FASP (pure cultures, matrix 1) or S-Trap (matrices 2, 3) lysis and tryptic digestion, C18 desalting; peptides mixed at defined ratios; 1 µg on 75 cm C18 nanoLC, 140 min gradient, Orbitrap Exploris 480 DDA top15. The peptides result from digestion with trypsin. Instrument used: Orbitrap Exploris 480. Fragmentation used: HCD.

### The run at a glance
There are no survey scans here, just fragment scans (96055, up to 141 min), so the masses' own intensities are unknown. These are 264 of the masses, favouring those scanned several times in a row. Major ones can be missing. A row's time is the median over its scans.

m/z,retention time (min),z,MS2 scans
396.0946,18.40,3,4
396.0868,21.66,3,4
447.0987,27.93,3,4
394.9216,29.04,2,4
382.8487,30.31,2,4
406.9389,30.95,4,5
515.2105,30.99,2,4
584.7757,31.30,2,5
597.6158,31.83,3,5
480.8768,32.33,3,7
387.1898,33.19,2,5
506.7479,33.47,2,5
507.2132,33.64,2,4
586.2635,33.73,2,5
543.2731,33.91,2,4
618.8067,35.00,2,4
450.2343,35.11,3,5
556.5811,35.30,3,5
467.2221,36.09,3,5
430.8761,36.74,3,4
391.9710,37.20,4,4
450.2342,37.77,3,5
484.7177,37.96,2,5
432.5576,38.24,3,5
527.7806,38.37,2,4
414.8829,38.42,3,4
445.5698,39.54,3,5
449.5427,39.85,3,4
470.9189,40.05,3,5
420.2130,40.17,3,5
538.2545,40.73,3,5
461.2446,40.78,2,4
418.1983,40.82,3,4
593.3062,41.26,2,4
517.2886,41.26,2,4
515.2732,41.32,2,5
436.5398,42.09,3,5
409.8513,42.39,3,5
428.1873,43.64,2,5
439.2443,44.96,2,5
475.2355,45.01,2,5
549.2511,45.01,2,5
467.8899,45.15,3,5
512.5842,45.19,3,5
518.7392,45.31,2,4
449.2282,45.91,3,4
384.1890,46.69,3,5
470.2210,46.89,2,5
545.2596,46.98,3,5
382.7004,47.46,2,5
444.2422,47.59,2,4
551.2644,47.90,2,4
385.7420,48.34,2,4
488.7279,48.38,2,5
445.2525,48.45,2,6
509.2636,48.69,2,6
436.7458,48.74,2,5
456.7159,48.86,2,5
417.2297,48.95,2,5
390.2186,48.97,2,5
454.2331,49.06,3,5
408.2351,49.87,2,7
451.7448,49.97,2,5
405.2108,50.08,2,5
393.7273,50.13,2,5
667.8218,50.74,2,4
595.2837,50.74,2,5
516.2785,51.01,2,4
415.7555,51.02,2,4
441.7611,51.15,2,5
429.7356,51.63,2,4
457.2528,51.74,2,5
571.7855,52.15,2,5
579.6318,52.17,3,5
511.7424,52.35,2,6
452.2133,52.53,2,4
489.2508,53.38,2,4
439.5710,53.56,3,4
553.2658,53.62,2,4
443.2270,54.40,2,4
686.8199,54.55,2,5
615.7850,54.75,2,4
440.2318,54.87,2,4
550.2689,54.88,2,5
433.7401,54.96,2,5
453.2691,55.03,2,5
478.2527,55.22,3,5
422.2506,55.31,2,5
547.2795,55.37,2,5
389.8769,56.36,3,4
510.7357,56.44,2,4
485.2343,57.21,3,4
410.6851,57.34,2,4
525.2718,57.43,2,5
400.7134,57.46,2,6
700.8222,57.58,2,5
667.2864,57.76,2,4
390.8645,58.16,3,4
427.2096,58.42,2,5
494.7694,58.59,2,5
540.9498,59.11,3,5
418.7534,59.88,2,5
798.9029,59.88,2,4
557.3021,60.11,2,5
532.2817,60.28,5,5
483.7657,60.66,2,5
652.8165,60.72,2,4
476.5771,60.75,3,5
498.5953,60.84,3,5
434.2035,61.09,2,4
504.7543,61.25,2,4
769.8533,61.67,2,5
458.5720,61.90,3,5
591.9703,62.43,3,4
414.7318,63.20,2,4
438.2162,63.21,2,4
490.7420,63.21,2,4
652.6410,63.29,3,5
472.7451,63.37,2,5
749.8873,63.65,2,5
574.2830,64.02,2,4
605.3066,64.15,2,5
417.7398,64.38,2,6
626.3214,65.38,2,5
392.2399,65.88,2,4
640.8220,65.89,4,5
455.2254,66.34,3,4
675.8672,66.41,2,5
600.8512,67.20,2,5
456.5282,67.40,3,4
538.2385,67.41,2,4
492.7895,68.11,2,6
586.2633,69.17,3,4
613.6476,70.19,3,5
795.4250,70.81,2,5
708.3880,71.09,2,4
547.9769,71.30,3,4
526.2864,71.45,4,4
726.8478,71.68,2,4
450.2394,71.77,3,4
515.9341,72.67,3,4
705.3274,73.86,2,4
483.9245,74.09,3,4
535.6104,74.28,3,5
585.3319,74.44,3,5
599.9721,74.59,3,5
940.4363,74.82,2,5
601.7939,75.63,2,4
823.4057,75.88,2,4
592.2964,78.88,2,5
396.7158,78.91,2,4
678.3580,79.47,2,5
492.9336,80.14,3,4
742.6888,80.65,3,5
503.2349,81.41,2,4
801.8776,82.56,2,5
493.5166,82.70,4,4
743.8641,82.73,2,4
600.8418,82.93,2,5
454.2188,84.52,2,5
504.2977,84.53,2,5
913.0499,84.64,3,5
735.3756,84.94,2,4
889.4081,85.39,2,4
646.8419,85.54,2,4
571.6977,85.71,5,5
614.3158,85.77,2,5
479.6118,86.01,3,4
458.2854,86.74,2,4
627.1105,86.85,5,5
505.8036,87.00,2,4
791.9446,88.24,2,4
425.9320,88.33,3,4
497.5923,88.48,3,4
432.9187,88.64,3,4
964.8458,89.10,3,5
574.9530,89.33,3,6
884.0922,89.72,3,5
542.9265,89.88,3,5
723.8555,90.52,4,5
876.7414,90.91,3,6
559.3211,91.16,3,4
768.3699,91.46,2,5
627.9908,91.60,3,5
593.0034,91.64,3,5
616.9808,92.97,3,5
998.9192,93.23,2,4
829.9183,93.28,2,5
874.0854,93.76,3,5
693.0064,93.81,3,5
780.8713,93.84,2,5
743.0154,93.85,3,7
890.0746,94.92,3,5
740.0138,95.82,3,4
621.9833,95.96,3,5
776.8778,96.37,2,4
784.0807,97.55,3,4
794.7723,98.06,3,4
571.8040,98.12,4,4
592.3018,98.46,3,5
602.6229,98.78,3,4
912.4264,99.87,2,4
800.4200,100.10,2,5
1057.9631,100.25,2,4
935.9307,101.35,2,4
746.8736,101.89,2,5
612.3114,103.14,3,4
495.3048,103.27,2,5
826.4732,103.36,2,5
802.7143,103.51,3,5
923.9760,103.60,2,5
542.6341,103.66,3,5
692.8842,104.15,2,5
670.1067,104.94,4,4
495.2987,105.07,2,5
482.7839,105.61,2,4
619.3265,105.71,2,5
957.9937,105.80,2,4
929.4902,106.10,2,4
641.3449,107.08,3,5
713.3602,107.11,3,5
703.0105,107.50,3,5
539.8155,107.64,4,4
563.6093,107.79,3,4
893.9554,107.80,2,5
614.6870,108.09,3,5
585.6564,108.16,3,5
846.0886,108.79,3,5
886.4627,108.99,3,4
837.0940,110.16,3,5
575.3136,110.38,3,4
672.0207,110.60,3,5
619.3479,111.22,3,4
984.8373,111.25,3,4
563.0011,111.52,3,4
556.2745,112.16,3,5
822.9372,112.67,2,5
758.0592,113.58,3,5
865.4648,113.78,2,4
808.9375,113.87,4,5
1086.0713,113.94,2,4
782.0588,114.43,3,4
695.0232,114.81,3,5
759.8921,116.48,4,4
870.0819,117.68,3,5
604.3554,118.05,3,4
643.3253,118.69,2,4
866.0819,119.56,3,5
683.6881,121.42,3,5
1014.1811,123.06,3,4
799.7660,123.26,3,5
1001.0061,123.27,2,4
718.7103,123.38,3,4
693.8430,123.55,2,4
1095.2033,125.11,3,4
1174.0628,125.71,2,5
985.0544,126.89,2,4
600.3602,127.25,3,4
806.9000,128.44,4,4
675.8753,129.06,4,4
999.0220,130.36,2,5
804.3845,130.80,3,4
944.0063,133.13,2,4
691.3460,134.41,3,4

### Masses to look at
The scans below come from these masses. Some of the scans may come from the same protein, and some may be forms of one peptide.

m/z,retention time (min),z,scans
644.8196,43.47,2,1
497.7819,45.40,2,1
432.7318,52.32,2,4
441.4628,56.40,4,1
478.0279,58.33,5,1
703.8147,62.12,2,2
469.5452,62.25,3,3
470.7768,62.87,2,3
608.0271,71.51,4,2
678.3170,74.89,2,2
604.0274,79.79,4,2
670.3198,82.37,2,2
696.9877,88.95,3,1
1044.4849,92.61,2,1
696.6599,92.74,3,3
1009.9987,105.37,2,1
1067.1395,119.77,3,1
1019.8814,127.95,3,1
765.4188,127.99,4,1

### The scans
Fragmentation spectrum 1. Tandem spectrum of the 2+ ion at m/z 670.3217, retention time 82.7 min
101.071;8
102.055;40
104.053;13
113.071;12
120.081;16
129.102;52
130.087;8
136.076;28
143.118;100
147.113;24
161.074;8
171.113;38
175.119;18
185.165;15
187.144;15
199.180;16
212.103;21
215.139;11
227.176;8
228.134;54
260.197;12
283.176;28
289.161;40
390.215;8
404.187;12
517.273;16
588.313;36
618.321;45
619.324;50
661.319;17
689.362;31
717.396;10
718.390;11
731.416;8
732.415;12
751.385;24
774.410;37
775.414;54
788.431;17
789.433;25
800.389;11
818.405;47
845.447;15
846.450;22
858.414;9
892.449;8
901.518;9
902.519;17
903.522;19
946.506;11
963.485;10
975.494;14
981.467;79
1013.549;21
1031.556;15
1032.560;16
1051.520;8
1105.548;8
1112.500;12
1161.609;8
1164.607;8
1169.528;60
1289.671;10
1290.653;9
Peptide: GIGMYETPTGWK (firm)
From: phosphoglucomutase (alpha-D-glucose-1,6-bisphosphate-dependent) (pgm, Q1MBS6, Rhizobium johnstonii)
Peak identities: immonium E (102.06) | immonium M (104.05) | y1-H2O+ (129.10) | y1-NH3+ (130.09) | immonium Y (136.08) | a2+ (143.12) | y1+ (147.11) | b2+ (171.11) | b3+ (228.13) | y3+ (390.22) | y5+ (588.31) | prec-H2O++ (661.32) | y6+ (689.36) | y7-H2O+ (800.39) | y7+ (818.41) | y8+ (981.47) | y9+ (1112.50) | y10+ (1169.53)

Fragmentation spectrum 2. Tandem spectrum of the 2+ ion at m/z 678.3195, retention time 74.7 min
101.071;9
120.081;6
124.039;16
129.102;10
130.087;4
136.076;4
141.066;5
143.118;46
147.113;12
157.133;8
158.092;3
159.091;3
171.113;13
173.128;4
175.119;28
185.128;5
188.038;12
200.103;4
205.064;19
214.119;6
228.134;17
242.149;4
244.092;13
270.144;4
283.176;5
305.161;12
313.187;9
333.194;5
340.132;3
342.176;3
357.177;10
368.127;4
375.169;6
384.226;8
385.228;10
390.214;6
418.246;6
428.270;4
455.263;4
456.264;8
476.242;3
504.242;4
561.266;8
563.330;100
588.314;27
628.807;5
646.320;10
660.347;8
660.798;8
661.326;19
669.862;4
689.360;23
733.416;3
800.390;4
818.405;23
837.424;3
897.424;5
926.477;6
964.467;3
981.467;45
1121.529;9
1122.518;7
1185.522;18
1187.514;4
Relative to scan 1, this peptide measures about 16.00 Da heavier. Shared peaks include scan 1's b2+, b3+, y1+, y3+, y5+, y6+, y7+ and y8+. Moved by the same mass: scan 1's y10+ to 1185.52.
Peptide: GIGM[+15.9949]YETPTGWK (firm)
From: phosphoglucomutase (alpha-D-glucose-1,6-bisphosphate-dependent) (pgm, Q1MBS6, Rhizobium johnstonii)
Peak identities: y1-H2O+ (129.10) | y1-NH3+ (130.09) | immonium Y (136.08) | a2+ (143.12) | y1+ (147.11) | immonium W (159.09) | b2+ (171.11) | b3+ (228.13) | y2+ (333.19) | internal TPTG (357.18) | internal GM[+15.9949]Y (368.13) | b4+ (375.17) | y3+ (390.21) | y5+ (588.31) | prec-CH4SO++ (646.32) | y6+ (689.36) | y7-H2O+ (800.39) | y7+ (818.41) | y8+ (981.47) | y10-CH4SO+ (1121.53) | y10+ (1185.52)

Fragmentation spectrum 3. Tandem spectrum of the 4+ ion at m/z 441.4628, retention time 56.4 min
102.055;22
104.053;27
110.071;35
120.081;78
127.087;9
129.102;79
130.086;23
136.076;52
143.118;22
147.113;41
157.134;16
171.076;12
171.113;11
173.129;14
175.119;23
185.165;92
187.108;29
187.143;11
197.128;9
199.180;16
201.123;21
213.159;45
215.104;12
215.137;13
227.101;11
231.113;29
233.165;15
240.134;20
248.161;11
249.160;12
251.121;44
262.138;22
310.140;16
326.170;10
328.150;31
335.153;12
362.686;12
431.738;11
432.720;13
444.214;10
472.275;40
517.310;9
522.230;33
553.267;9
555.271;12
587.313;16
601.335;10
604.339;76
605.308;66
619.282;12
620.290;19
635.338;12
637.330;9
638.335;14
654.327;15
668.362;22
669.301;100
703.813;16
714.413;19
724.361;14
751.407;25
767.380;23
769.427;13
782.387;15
Peptide: VEKADDFAYHDPIDK (firm)
From: phosphoglucomutase (alpha-D-glucose-1,6-bisphosphate-dependent) (pgm, Q1MBS6, Rhizobium johnstonii)
Peak identities: immonium E (102.06) | immonium H (110.07) | immonium F (120.08) | y1-H2O+ (129.10) | y1-NH3+ (130.09) | immonium Y (136.08) | y1+ (147.11) | a2+ (201.12) | y2+ (262.14) | internal DPI (326.17) | y6++ (362.69) | y7++ (444.21) | y4+ (472.28) | y9++ (553.27) | y12++ (703.81) | y6+ (724.36)

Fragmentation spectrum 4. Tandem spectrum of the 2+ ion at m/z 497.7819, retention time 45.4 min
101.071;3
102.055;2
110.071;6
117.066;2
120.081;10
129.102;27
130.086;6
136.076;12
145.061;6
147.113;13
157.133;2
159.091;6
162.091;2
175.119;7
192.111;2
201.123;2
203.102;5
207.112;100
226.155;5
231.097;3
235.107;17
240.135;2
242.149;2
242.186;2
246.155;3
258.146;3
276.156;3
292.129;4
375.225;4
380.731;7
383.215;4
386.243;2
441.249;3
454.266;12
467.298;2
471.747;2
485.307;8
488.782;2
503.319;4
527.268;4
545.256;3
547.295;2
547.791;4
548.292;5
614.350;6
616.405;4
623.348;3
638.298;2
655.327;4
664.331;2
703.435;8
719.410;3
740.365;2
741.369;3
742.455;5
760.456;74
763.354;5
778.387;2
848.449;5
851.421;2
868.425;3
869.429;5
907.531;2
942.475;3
Peptide: SFGSLKVEK (firm)
From: phosphoglucomutase (alpha-D-glucose-1,6-bisphosphate-dependent) (pgm, Q1MBS6, Rhizobium johnstonii)
Peak identities: immonium E (102.06) | internal GS-CO (117.07) | immonium F (120.08) | y1-H2O+ (129.10) | y1-NH3+ (130.09) | internal GS (145.06) | y1+ (147.11) | internal SL (201.12) | a2+ (207.11) | b2+ (235.11) | internal LK (242.19) | y2-H2O+ (258.15) | y2+ (276.16) | b3+ (292.13) | y3+ (375.23) | y7++ (380.73) | internal GSLK (386.24) | y8++ (454.27) | y4-H2O+ (485.31) | prec-H2O++ (488.78) | y4+ (503.32) | y5+ (616.41) | y6+ (703.44) | b7+ (719.41) | y7+ (760.46) | b8+ (848.45) | y8+ (907.53)

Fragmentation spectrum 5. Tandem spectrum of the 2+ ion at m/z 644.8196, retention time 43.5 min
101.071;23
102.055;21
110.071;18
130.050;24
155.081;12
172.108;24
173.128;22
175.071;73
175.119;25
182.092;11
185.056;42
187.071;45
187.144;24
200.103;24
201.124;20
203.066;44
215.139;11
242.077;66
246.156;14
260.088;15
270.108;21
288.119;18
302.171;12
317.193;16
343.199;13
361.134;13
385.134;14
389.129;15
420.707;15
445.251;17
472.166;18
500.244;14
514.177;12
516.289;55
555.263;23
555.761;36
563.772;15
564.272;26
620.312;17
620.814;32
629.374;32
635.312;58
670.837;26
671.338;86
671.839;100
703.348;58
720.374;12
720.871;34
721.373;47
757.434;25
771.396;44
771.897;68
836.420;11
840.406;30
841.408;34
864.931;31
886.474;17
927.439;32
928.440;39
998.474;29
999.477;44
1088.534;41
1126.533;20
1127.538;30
Peptide: not identified
Part of the spectrum fits: DSGETVTIQASHGGSGAQAR (3+), giving y1+ (175.12) | b2+ (203.07) | y2+ (246.16) | b3+ (260.09) | b4+ (389.13) | y4+ (445.25) | y8+ (703.35) | y9+ (840.41) | y10+ (927.44) | y11+ (998.47) | y12+ (1126.53)

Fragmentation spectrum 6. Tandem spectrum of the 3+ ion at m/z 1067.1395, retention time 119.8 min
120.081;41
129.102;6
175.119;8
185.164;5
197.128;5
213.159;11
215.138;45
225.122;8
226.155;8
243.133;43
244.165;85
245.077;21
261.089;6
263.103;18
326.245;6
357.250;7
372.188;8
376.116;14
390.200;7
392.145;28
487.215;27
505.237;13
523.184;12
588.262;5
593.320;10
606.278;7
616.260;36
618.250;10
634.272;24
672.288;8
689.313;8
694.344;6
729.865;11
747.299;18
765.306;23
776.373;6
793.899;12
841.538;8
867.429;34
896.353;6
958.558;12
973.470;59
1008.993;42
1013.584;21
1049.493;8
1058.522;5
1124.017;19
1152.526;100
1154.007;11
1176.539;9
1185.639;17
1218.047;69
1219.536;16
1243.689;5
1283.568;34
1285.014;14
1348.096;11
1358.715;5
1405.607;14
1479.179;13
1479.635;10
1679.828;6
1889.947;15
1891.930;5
Peptide: ELFDEMMGDDAPDFGAASDGDGDRNLIIGR (firm)
From: phosphoglucomutase (alpha-D-glucose-1,6-bisphosphate-dependent) (pgm, Q1MBS6, Rhizobium johnstonii)
Peak identities: immonium F (120.08) | y1+ (175.12) | a2+ (215.14) | b2-H2O+ (225.12) | b2+ (243.13) | internal DE (245.08) | internal EM (261.09) | internal FD (263.10) | b3-H2O+ (372.19) | internal DEM (376.12) | b3+ (390.20) | internal FDE (392.15) | b4-H2O+ (487.22) | internal FDEM (523.18) | y11++ (593.32) | a5+ (606.28) | b5-H2O+ (616.26) | b5+ (634.27) | y13++ (694.34) | y14++ (729.87) | b6-H2O+ (747.30) | b6+ (765.31) | y16++ (793.90) | y7+ (841.54) | y17++ (867.43) | b7+ (896.35) | y19++ (973.47) | y20++ (1008.99) | y9+ (1013.58) | y22++ (1124.02) | y23++ (1152.53) | y11+ (1185.64) | y24++ (1218.05) | y25++ (1283.57) | y26++ (1348.10) | y27++ (1405.61)

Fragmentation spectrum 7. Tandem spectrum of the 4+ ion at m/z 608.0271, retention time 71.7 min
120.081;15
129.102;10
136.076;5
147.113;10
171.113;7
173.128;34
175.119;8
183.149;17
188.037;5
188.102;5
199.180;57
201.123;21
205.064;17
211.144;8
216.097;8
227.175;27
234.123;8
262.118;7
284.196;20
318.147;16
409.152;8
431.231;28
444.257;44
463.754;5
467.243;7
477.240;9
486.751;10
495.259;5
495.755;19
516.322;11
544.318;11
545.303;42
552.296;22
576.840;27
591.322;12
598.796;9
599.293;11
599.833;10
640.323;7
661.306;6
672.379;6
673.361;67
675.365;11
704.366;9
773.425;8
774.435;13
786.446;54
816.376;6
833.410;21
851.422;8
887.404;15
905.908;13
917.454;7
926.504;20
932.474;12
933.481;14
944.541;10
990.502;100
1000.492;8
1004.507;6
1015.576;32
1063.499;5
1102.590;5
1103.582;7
Peptide: NFM[+15.9949]PLPDFGGHHPDPNPVHC[+57.0215]K (good)
From: phosphoglucomutase (alpha-D-glucose-1,6-bisphosphate-dependent) (pgm, Q1MBS6, Rhizobium johnstonii)
Peak identities: immonium F (120.08) | y1-H2O+ (129.10) | y1+ (147.11) | a2+ (234.12) | b2+ (262.12) | b3+ (409.15) | y5+ (640.32) | y7+ (851.42) | y16++ (905.91) | y9+ (1063.50)
Likely co-fragmented peptide: LLGM[+15.9949]IQTPATR (2+), giving y1+ (175.12) | b2+ (227.18) | b3+ (284.20) | b4+ (431.23) | y4+ (444.26) | b5+ (544.32) | y5+ (545.30) | b6+ (672.38) | y6+ (673.36) | b7+ (773.43) | y7+ (786.45) | y8+ (933.48) | y9+ (990.50) | y10+ (1103.58)

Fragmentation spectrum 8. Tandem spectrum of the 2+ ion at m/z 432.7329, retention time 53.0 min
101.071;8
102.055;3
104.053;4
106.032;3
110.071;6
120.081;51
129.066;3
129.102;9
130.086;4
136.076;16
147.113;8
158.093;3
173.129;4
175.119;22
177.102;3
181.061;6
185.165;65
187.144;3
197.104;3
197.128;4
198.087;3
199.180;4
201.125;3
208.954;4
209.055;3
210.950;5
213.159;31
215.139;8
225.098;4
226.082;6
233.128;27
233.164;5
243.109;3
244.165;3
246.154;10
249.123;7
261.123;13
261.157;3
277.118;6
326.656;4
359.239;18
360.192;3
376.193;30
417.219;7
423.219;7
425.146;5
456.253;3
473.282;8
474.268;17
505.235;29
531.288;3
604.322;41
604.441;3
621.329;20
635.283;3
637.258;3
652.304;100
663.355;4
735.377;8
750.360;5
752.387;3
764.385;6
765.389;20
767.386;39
Peptide: VLFEGGSR (firm)
From: phosphoglucomutase (alpha-D-glucose-1,6-bisphosphate-dependent) (pgm, Q1MBS6, Rhizobium johnstonii)
Peak identities: immonium E (102.06) | immonium F (120.08) | y1-NH3+ (158.09) | y1+ (175.12) | a2+ (185.17) | b2+ (213.16) | internal FE-CO (249.12) | internal FE (277.12) | y6++ (326.66) | y4+ (376.19) | y5+ (505.24) | y6-NH3+ (635.28) | y6+ (652.30) | y7+ (765.39)

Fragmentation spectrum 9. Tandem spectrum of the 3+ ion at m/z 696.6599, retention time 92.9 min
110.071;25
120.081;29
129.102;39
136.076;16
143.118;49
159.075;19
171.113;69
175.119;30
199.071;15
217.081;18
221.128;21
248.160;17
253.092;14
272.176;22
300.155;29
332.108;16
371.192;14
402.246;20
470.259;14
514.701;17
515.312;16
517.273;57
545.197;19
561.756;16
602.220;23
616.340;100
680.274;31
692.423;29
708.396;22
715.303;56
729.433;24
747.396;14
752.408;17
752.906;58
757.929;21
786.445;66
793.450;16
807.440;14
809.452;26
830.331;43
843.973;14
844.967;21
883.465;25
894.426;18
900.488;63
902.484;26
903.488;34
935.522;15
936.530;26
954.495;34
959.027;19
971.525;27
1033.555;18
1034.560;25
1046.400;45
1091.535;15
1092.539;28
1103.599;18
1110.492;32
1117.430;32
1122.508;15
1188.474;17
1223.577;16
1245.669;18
Peptide: HDYEGLDTDAANGLVDNLR (firm)
From: phosphoglucomutase (alpha-D-glucose-1,6-bisphosphate-dependent) (pgm, Q1MBS6, Rhizobium johnstonii)
Peak identities: immonium H (110.07) | immonium Y (136.08) | internal GL-CO (143.12) | internal GL (171.11) | y1+ (175.12) | internal DT-H2O (199.07) | internal DT (217.08) | b2+ (253.09) | internal EGL (300.16) | internal DTD (332.11) | y3+ (402.25) | b9-H2O++ (514.70) | y4+ (517.27) | b4+ (545.20) | b5+ (602.22) | y5+ (616.34) | b13++ (680.27) | b6+ (715.30) | y7+ (786.45) | b7+ (830.33) | y8-NH3+ (883.47) | y8+ (900.49) | y9-NH3+ (954.50) | y9+ (971.53) | b9+ (1046.40) | b10+ (1117.43) | b11+ (1188.47)
Likely co-fragmented peptide: ASDETAVAVAASLGVSEDKIR (3+), giving b2+ (159.08) | y6+ (747.40) | y8+ (903.49) | y10+ (1103.60) | y12+ (1245.67)

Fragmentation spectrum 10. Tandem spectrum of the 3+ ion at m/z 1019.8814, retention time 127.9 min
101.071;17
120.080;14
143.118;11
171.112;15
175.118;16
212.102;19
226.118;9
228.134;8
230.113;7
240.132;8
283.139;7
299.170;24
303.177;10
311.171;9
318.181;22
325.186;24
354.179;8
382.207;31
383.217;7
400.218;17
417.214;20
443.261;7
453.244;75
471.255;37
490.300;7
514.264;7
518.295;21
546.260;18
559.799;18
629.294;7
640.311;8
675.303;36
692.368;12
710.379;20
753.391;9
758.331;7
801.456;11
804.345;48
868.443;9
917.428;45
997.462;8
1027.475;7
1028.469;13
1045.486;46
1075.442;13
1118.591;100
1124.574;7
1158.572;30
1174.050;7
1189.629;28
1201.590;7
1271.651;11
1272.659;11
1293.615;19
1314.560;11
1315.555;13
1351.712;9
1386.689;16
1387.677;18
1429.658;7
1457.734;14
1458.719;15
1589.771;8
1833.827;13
Peptide: GIFVTPSDSLAILAANANLAPGYSGGLAGIAR (tentative)
From: phosphoglucomutase (alpha-D-glucose-1,6-bisphosphate-dependent) (pgm, Q1MBS6, Rhizobium johnstonii), if the peptide is right
Peak identities: immonium F (120.08) | a2+ (143.12) | b2+ (171.11) | y1+ (175.12) | internal APG (226.12) | internal GGL (228.13) | b3+ (318.18) | a5+ (490.30) | b5+ (518.30) | y12++ (559.80) | y9+ (801.46) | y12+ (1118.59) | y13+ (1189.63)
Likely co-fragmented peptide: AVQTAPAAPMTAIDEMADLLQLEEENQR (3+), giving b3+ (299.17) | y2+ (303.18) | b4+ (400.22) | b5+ (471.26) | y4+ (546.26) | y5+ (675.30) | b8+ (710.38) | y6+ (804.35) | y7+ (917.43) | y8+ (1045.49) | y9+ (1158.57) | y10+ (1271.65) | y11+ (1386.69)

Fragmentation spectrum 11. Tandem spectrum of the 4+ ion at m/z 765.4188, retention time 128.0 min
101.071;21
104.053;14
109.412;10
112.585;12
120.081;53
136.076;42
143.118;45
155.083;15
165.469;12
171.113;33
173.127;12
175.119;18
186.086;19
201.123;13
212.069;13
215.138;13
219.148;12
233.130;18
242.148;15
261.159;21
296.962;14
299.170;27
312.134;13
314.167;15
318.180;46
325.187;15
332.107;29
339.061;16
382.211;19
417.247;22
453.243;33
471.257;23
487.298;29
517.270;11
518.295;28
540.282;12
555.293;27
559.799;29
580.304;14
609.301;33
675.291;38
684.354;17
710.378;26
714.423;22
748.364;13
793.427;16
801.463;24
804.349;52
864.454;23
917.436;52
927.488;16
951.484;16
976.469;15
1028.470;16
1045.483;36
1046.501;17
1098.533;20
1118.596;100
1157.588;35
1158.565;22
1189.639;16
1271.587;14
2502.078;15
Peptide: GIFVTPSDSLAILAANANLAPGYSGGLAGIAR isolated at M+1 (good)
From: phosphoglucomutase (alpha-D-glucose-1,6-bisphosphate-dependent) (pgm, Q1MBS6, Rhizobium johnstonii)
Peak identities: immonium F (120.08) | immonium Y (136.08) | a2+ (143.12) | b2+ (171.11) | y1+ (175.12) | internal GLA (242.15) | internal ANL (299.17) | b3+ (318.18) | b4+ (417.25) | y5+ (487.30) | b5+ (518.30) | y12++ (559.80) | y8+ (714.42) | y9+ (801.46) | y12+ (1118.60) | y13+ (1189.64)

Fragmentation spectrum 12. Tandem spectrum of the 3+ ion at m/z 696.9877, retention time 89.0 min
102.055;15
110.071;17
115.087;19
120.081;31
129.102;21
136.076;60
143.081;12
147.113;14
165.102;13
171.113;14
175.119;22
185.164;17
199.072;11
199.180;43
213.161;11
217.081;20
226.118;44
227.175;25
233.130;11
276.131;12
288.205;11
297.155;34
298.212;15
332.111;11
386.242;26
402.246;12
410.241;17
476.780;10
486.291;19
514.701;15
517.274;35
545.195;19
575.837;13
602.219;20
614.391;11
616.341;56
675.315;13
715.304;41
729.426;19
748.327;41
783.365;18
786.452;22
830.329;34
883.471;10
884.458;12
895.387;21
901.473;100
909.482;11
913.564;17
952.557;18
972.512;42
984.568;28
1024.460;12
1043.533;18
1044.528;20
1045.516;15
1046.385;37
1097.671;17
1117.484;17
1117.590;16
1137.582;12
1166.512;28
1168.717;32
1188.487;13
Compared with scan 9, the neutral mass is about 0.98 Da heavier. The peaks in common include that scan's b6+, b7+, b11+, y1+, y3+, y4+, y5+ and y7+. Shifted by that mass: that scan's y8+ to 901.47, y9+ to 972.51.
Peptide: HDYEGLDTDAAN[+0.9840]GLVDNLR (firm)
From: phosphoglucomutase (alpha-D-glucose-1,6-bisphosphate-dependent) (pgm, Q1MBS6, Rhizobium johnstonii)
Peak identities: immonium E (102.06) | immonium H (110.07) | internal AA-CO (115.09) | immonium Y (136.08) | internal AA (143.08) | internal GL (171.11) | y1+ (175.12) | internal LV-CO (185.16) | internal DT-H2O (199.07) | internal LV (213.16) | internal DT (217.08) | y2+ (288.21) | internal DTD (332.11) | y3+ (402.25) | b9-H2O++ (514.70) | y4+ (517.27) | b4+ (545.20) | b5+ (602.22) | y5+ (616.34) | b6+ (715.30) | y6+ (729.43) | y7+ (786.45) | b7+ (830.33) | y8-H2O+ (883.47) | y8-NH3+ (884.46) | y8+ (901.47) | y9+ (972.51) | y10+ (1043.53) | y10+ 13C (1044.53) | b11+ (1188.49)

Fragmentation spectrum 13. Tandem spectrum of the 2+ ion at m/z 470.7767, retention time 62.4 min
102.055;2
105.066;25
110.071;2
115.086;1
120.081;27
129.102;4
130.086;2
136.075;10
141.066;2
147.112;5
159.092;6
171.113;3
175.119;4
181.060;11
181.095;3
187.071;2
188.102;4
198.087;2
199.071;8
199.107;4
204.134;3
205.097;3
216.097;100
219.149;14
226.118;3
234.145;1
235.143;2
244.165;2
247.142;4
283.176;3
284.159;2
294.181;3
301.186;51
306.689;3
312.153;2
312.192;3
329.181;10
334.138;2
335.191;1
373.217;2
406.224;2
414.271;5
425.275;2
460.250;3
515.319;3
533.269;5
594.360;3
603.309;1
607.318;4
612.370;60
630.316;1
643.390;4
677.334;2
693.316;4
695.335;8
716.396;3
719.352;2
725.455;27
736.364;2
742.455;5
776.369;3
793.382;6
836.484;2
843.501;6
Peptide: SQLPTLPGK (firm)
From: phosphoglucomutase (alpha-D-glucose-1,6-bisphosphate-dependent) (pgm, Q1MBS6, Rhizobium johnstonii)
Peak identities: y1-H2O+ (129.10) | y1-NH3+ (130.09) | y1+ (147.11) | internal PT-CO (171.11) | internal PT-H2O (181.10) | a2+ (188.10) | b2-H2O+ (198.09) | b2-NH3+ (199.07) | internal PT (199.11) | y2+ (204.13) | b2+ (216.10) | y3-H2O+ (283.18) | y3-NH3+ (284.16) | internal LPT-H2O (294.18) | y3+ (301.19) | y6++ (306.69) | b3-NH3+ (312.15) | internal LPT (312.19) | b3+ (329.18) | y4+ (414.27) | internal LPTL (425.28) | y5+ (515.32) | y6-H2O+ (594.36) | y6+ (612.37) | y7+ (725.46) | y8-NH3+ (836.48)
Likely co-fragmented peptide: FGEFSPTR (2+), giving y1+ (175.12) | b2+ (205.10) | b3+ (334.14) | y3+ (373.22) | y4+ (460.25) | y5+ (607.32) | y6+ (736.36) | y7+ (793.38)

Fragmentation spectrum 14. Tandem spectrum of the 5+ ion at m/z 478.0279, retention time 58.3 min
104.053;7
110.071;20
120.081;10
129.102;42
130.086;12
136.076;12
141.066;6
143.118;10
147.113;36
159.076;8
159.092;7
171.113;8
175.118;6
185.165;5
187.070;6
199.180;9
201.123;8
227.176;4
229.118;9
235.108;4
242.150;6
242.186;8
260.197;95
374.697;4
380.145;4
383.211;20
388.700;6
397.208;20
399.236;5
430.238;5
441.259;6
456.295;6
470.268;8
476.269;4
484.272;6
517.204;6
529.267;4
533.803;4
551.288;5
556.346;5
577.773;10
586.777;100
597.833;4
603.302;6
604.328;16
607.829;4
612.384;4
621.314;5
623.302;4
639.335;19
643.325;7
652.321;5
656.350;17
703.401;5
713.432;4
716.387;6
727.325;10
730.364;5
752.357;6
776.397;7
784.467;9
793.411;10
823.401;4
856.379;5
Peptide: no peptide assigned
Part of the spectrum fits: RIEAWHYTDLK (3+), giving y1+ (147.11) | y2+ (260.20) | b3+ (399.24) | y4+ (476.27) | y5+ (639.34) | b5+ (656.35) | y6+ (776.40) | b6+ (793.41)

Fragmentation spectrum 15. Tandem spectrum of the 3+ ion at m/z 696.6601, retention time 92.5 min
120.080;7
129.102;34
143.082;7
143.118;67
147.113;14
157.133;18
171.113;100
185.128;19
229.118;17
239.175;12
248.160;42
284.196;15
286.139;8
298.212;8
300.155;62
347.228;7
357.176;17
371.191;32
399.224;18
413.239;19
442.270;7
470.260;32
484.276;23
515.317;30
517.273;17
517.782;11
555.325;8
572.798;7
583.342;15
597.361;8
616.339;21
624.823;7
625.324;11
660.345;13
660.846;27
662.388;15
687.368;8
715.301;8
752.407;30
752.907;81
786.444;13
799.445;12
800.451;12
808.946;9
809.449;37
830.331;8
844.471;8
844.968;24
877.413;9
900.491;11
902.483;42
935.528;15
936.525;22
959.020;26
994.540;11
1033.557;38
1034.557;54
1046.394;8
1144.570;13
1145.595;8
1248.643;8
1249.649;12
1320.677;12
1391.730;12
The same precursor as scan 9 and at about the same time. Recurring here: that scan's b6+, b7+, b9+, y4+, y5+, y7+ and y8+.
Peptide: HDYEGLDTDAANGLVDNLR (good)
From: phosphoglucomutase (alpha-D-glucose-1,6-bisphosphate-dependent) (pgm, Q1MBS6, Rhizobium johnstonii)
Peak identities: y4+ (517.27) | y5+ (616.34) | b6+ (715.30) | y7+ (786.44) | b7+ (830.33) | y8+ (900.49) | b9+ (1046.39)
Likely co-fragmented peptide: VALDAILAASQPHHFPAVTK (3+), giving y1+ (147.11) | b2+ (171.11) | y2+ (248.16) | b3+ (284.20) | y3+ (347.23) | b4+ (399.22) | b5+ (470.26) | y5+ (515.32) | b6+ (583.34) | y6+ (662.39) | y7+ (799.45) | y9+ (1033.56) | y11+ (1248.64)

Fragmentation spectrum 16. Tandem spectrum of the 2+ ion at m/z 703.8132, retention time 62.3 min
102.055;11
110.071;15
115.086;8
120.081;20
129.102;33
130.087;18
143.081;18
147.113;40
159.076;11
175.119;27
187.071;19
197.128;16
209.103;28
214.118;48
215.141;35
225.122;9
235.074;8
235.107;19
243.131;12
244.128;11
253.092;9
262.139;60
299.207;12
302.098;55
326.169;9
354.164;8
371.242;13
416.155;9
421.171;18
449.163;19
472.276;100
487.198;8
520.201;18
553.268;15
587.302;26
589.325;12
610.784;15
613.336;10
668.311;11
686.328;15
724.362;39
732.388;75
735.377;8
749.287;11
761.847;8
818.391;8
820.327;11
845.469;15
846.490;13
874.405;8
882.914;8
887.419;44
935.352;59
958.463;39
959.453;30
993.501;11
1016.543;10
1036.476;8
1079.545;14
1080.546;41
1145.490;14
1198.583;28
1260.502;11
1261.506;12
Relative to scan 3, the neutral mass is about 356.21 Da lighter. The peaks in common include that scan's y1+, y2+, y4+, y6+ and y9++.
Peptide: ADDFAYHDPIDK (firm)
From: phosphoglucomutase (alpha-D-glucose-1,6-bisphosphate-dependent) (pgm, Q1MBS6, Rhizobium johnstonii)
Peak identities: immonium H (110.07) | immonium F (120.08) | y1-H2O+ (129.10) | y1-NH3+ (130.09) | y1+ (147.11) | a2+ (159.08) | b2+ (187.07) | internal AY (235.11) | y2-H2O+ (244.13) | internal HD (253.09) | y2+ (262.14) | b3+ (302.10) | internal DPI (326.17) | internal YHD (416.16) | a4+ (421.17) | b4+ (449.16) | y4+ (472.28) | b5+ (520.20) | y9++ (553.27) | y5+ (587.30) | y10++ (610.78) | y6+ (724.36) | b7+ (820.33) | y7+ (887.42) | b8+ (935.35) | y8+ (958.46) | b10+ (1145.49) | b11+ (1260.50) | b11+ 13C (1261.51)
Likely co-fragmented peptide: AAALSM[+15.9949]IPTSTGAAK (2+), giving b2+ (143.08) | b3+ (214.12) | y8+ (732.39) | y9+ (845.47) | y11+ (1079.55)

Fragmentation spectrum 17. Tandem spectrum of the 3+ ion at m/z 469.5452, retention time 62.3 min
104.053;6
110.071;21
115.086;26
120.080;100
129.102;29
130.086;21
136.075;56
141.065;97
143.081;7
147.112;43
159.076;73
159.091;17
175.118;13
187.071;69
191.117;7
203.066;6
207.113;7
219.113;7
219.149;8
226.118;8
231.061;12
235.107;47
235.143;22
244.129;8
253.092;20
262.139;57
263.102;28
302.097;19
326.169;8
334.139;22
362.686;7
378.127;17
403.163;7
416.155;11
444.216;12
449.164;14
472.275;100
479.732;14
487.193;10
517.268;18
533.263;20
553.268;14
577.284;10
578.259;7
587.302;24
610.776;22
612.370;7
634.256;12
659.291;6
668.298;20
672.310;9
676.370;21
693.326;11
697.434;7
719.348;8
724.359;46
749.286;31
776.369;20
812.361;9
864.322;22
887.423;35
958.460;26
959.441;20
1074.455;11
Same neutral mass as scan 16, in a different charge state and at about the same time. Shared peaks include that scan's y2+, y4+, y5+, y6+, y7+, y8+, y9++ and y10++.
Peptide: ADDFAYHDPIDK (firm)
From: phosphoglucomutase (alpha-D-glucose-1,6-bisphosphate-dependent) (pgm, Q1MBS6, Rhizobium johnstonii)
Peak identities: immonium H (110.07) | immonium F (120.08) | y1-H2O+ (129.10) | y1-NH3+ (130.09) | immonium Y (136.08) | y1+ (147.11) | a2+ (159.08) | b2+ (187.07) | internal FA-CO (191.12) | internal DD-CO (203.07) | internal AY-CO (207.11) | internal FA (219.11) | internal DD (231.06) | internal AY (235.11) | y2-H2O+ (244.13) | internal HD (253.09) | y2+ (262.14) | internal DF (263.10) | b3+ (302.10) | internal DPI (326.17) | internal DFA (334.14) | y6++ (362.69) | internal DDF (378.13) | internal YHD (416.16) | y7++ (444.22) | b4+ (449.16) | y4+ (472.28) | y8++ (479.73) | internal AYHD (487.19) | y9++ (553.27) | y5+ (587.30) | y10++ (610.78) | y11-H2O++ (659.29) | y11++ (668.30) | y6+ (724.36) | y7+ (887.42) | y8+ (958.46)

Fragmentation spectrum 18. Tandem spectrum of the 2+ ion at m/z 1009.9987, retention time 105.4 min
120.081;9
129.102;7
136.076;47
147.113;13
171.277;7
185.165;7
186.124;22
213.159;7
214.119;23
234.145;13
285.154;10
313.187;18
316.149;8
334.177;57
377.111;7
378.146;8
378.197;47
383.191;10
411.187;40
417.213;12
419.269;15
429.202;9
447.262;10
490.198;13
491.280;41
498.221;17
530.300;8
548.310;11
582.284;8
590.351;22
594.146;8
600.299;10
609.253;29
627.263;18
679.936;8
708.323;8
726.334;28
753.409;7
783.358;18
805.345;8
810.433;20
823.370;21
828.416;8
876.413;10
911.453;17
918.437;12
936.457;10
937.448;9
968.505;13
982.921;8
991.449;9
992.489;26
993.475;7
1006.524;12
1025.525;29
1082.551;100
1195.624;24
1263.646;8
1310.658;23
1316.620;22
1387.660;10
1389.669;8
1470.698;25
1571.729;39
Peptide: no confident match

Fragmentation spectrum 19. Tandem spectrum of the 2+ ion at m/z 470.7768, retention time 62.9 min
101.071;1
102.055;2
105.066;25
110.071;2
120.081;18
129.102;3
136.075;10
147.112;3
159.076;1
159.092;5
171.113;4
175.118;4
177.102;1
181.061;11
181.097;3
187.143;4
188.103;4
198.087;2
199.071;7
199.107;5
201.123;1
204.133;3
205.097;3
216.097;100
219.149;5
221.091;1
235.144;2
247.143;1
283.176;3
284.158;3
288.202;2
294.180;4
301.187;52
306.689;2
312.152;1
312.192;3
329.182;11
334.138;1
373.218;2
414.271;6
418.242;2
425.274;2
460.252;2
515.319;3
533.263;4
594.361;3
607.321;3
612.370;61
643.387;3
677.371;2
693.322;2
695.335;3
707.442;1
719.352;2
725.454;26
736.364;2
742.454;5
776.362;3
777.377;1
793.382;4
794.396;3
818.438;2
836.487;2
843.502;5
Same precursor as scan 13 and at about the same time. Recurring here: scan 13's y1+, y2+, y3+, y4+, y5+, y6+, y6++ and y7+.
Peptide: SQLPTLPGK (firm)
From: phosphoglucomutase (alpha-D-glucose-1,6-bisphosphate-dependent) (pgm, Q1MBS6, Rhizobium johnstonii)
Peak identities: immonium Q (101.07) | y1-H2O+ (129.10) | y1+ (147.11) | internal PT-CO (171.11) | internal PT-H2O (181.10) | a2+ (188.10) | b2-H2O+ (198.09) | b2-NH3+ (199.07) | internal PT (199.11) | y2+ (204.13) | b2+ (216.10) | y3-H2O+ (283.18) | y3-NH3+ (284.16) | internal LPT-H2O (294.18) | y3+ (301.19) | y6++ (306.69) | b3-NH3+ (312.15) | internal LPT (312.19) | b3+ (329.18) | y4+ (414.27) | internal LPTL (425.27) | y5+ (515.32) | y6-H2O+ (594.36) | y6+ (612.37) | y7-H2O+ (707.44) | y7+ (725.45) | y8-NH3+ (836.49)
Likely co-fragmented peptide: FGEFSPTR (2+), giving y1+ (175.12) | b2+ (205.10) | b3+ (334.14) | y3+ (373.22) | y4+ (460.25) | y5+ (607.32) | y6+ (736.36) | y7+ (793.38)

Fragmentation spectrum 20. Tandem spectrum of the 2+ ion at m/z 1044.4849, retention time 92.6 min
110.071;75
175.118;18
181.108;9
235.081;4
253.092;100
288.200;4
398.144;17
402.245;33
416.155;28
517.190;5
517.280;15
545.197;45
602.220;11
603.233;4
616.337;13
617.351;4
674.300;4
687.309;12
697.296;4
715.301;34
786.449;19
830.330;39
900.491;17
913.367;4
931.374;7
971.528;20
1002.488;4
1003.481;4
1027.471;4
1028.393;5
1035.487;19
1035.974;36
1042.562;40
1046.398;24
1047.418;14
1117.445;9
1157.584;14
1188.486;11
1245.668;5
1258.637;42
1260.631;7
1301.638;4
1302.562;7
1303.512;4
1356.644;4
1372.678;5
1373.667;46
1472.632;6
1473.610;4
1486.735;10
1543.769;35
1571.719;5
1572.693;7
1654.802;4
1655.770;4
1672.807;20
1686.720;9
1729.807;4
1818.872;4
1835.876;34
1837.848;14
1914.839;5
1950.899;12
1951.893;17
The same neutral mass as scan 9, at another charge and at about the same time. Shared peaks include scan 9's b11+, y1+, y3+, y4+, y5+, y7+, y8+ and y9+.
Peptide: HDYEGLDTDAANGLVDNLR (firm)
From: phosphoglucomutase (alpha-D-glucose-1,6-bisphosphate-dependent) (pgm, Q1MBS6, Rhizobium johnstonii)
Peak identities: immonium H (110.07) | y1+ (175.12) | b2-H2O+ (235.08) | b2+ (253.09) | y2+ (288.20) | b3-H2O+ (398.14) | y3+ (402.25) | b3+ (416.16) | y4+ (517.28) | b4+ (545.20) | b5+ (602.22) | y5+ (616.34) | a6+ (687.31) | b6-H2O+ (697.30) | b6+ (715.30) | y7+ (786.45) | b7+ (830.33) | y8+ (900.49) | b8-H2O+ (913.37) | b8+ (931.37) | y9+ (971.53) | b9-H2O+ (1028.39) | prec-H2O++ (1035.49) | prec-NH3++ (1035.97) | y10+ (1042.56) | b9+ (1046.40) | b10+ (1117.45) | y11+ (1157.58) | b11+ (1188.49) | y12+ (1258.64) | y13-NH3+ (1356.64) | y13+ (1373.67) | b14+ (1472.63) | y14+ (1486.74) | y15+ (1543.77) | b15+ (1571.72) | y16-H2O+ (1654.80) | y16-NH3+ (1655.77) | y16+ (1672.81) | b16+ (1686.72) | y17-NH3+ (1818.87) | y17+ (1835.88) | y18+ (1950.90) | y18+ 13C (1951.89)

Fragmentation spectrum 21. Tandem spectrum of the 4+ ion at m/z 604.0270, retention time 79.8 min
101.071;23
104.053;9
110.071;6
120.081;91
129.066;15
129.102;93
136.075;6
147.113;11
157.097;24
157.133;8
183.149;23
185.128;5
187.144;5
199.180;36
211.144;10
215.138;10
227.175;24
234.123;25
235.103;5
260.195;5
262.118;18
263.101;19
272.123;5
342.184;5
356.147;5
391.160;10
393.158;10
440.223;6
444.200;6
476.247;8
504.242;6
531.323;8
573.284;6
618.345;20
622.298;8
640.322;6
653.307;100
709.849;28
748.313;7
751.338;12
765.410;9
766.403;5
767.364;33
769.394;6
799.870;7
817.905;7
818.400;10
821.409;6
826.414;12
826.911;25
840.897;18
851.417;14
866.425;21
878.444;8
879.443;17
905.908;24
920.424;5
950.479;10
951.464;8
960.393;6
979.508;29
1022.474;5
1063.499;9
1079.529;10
Relative to scan 7, the neutral mass is about 16.00 Da lighter. The peaks in common include scan 7's b2+, y1+, y5+, y7+, y9+ and y16++. Moved by the same mass: scan 7's b3+ to 393.16.
Peptide: NFMPLPDFGGHHPDPNPVHC[+57.0215]K (good)
From: phosphoglucomutase (alpha-D-glucose-1,6-bisphosphate-dependent) (pgm, Q1MBS6, Rhizobium johnstonii)
Peak identities: immonium M (104.05) | immonium H (110.07) | immonium F (120.08) | y1-H2O+ (129.10) | y1+ (147.11) | a2+ (234.12) | b2+ (262.12) | internal MPL (342.18) | b3+ (393.16) | y3+ (444.20) | y5+ (640.32) | y14++ (799.87) | y7+ (851.42) | y16++ (905.91) | y9+ (1063.50)
Likely co-fragmented peptide: GAFDLPEEAKESASAMR (3+), giving b2+ (129.07) | b4+ (391.16) | b5+ (504.24) | y6+ (622.30) | y7+ (751.34)

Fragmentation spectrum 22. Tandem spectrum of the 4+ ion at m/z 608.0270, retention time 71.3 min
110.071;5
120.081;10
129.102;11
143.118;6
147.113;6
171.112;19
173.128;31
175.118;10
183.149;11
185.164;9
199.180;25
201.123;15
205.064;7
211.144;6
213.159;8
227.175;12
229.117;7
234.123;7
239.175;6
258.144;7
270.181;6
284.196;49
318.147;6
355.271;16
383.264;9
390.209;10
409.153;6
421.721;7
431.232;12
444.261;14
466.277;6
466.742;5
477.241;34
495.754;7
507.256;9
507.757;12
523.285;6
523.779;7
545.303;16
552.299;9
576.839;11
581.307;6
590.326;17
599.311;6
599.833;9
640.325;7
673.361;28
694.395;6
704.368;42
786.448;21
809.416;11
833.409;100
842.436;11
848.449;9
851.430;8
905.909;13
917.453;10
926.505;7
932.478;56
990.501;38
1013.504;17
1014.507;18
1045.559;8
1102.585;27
Same precursor as scan 7 and at about the same time. The peaks in common include scan 7's b3+, y1+, y5+, y7+ and y16++.
Peptide: NFM[+15.9949]PLPDFGGHHPDPNPVHC[+57.0215]K (good)
From: phosphoglucomutase (alpha-D-glucose-1,6-bisphosphate-dependent) (pgm, Q1MBS6, Rhizobium johnstonii)
Peak identities: immonium H (110.07) | immonium F (120.08) | y1-H2O+ (129.10) | y1+ (147.11) | a2+ (234.12) | b3+ (409.15) | y5+ (640.33) | y7+ (851.43) | y16++ (905.91)
Likely co-fragmented peptide: LLGM[+15.9949]IQTPATR (2+), giving y1+ (175.12) | b2+ (227.18) | b3+ (284.20) | b4+ (431.23) | y5+ (545.30) | y6+ (673.36) | y7+ (786.45) | y9+ (990.50)

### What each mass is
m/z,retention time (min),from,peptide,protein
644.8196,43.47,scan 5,not assigned,-
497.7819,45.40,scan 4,SFGSLKVEK,pgm
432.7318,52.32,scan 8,VLFEGGSR,pgm
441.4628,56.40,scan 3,VEKADDFAYHDPIDK,pgm
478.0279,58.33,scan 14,not assigned,-
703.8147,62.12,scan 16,ADDFAYHDPIDK,pgm
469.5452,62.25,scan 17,ADDFAYHDPIDK,pgm
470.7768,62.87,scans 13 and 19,SQLPTLPGK,pgm
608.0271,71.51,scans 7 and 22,NFM[+15.9949]PLPDFGGHHPDPNPVHC[+57.0215]K,pgm
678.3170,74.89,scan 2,GIGM[+15.9949]YETPTGWK,pgm
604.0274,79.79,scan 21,NFMPLPDFGGHHPDPNPVHC[+57.0215]K,pgm
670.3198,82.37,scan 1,GIGMYETPTGWK,pgm
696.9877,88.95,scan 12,HDYEGLDTDAAN[+0.9840]GLVDNLR,pgm
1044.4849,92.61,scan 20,HDYEGLDTDAANGLVDNLR,pgm
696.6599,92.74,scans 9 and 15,HDYEGLDTDAANGLVDNLR,pgm
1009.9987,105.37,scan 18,not assigned,-
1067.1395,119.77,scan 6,ELFDEMMGDDAPDFGAASDGDGDRNLIIGR,pgm
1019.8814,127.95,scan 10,GIFVTPSDSLAILAANANLAPGYSGGLAGIAR (uncertain),"pgm, if the peptide is right"
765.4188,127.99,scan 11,GIFVTPSDSLAILAANANLAPGYSGGLAGIAR isolated at M+1,pgm

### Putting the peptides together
- Scans 1, 2, 3, 4, 6, 7, 8, 9, 11, 12, 13, 15, 16, 17, 19, 20, 21 and 22: 10 peptides of phosphoglucomutase (alpha-D-glucose-1,6-bisphosphate-dependent) (pgm, Q1MBS6, Rhizobium johnstonii). These scans cover residues 238-320, 336-347, 415-463 and 473-480 of its 543 residues. Scan 10 may belong here too.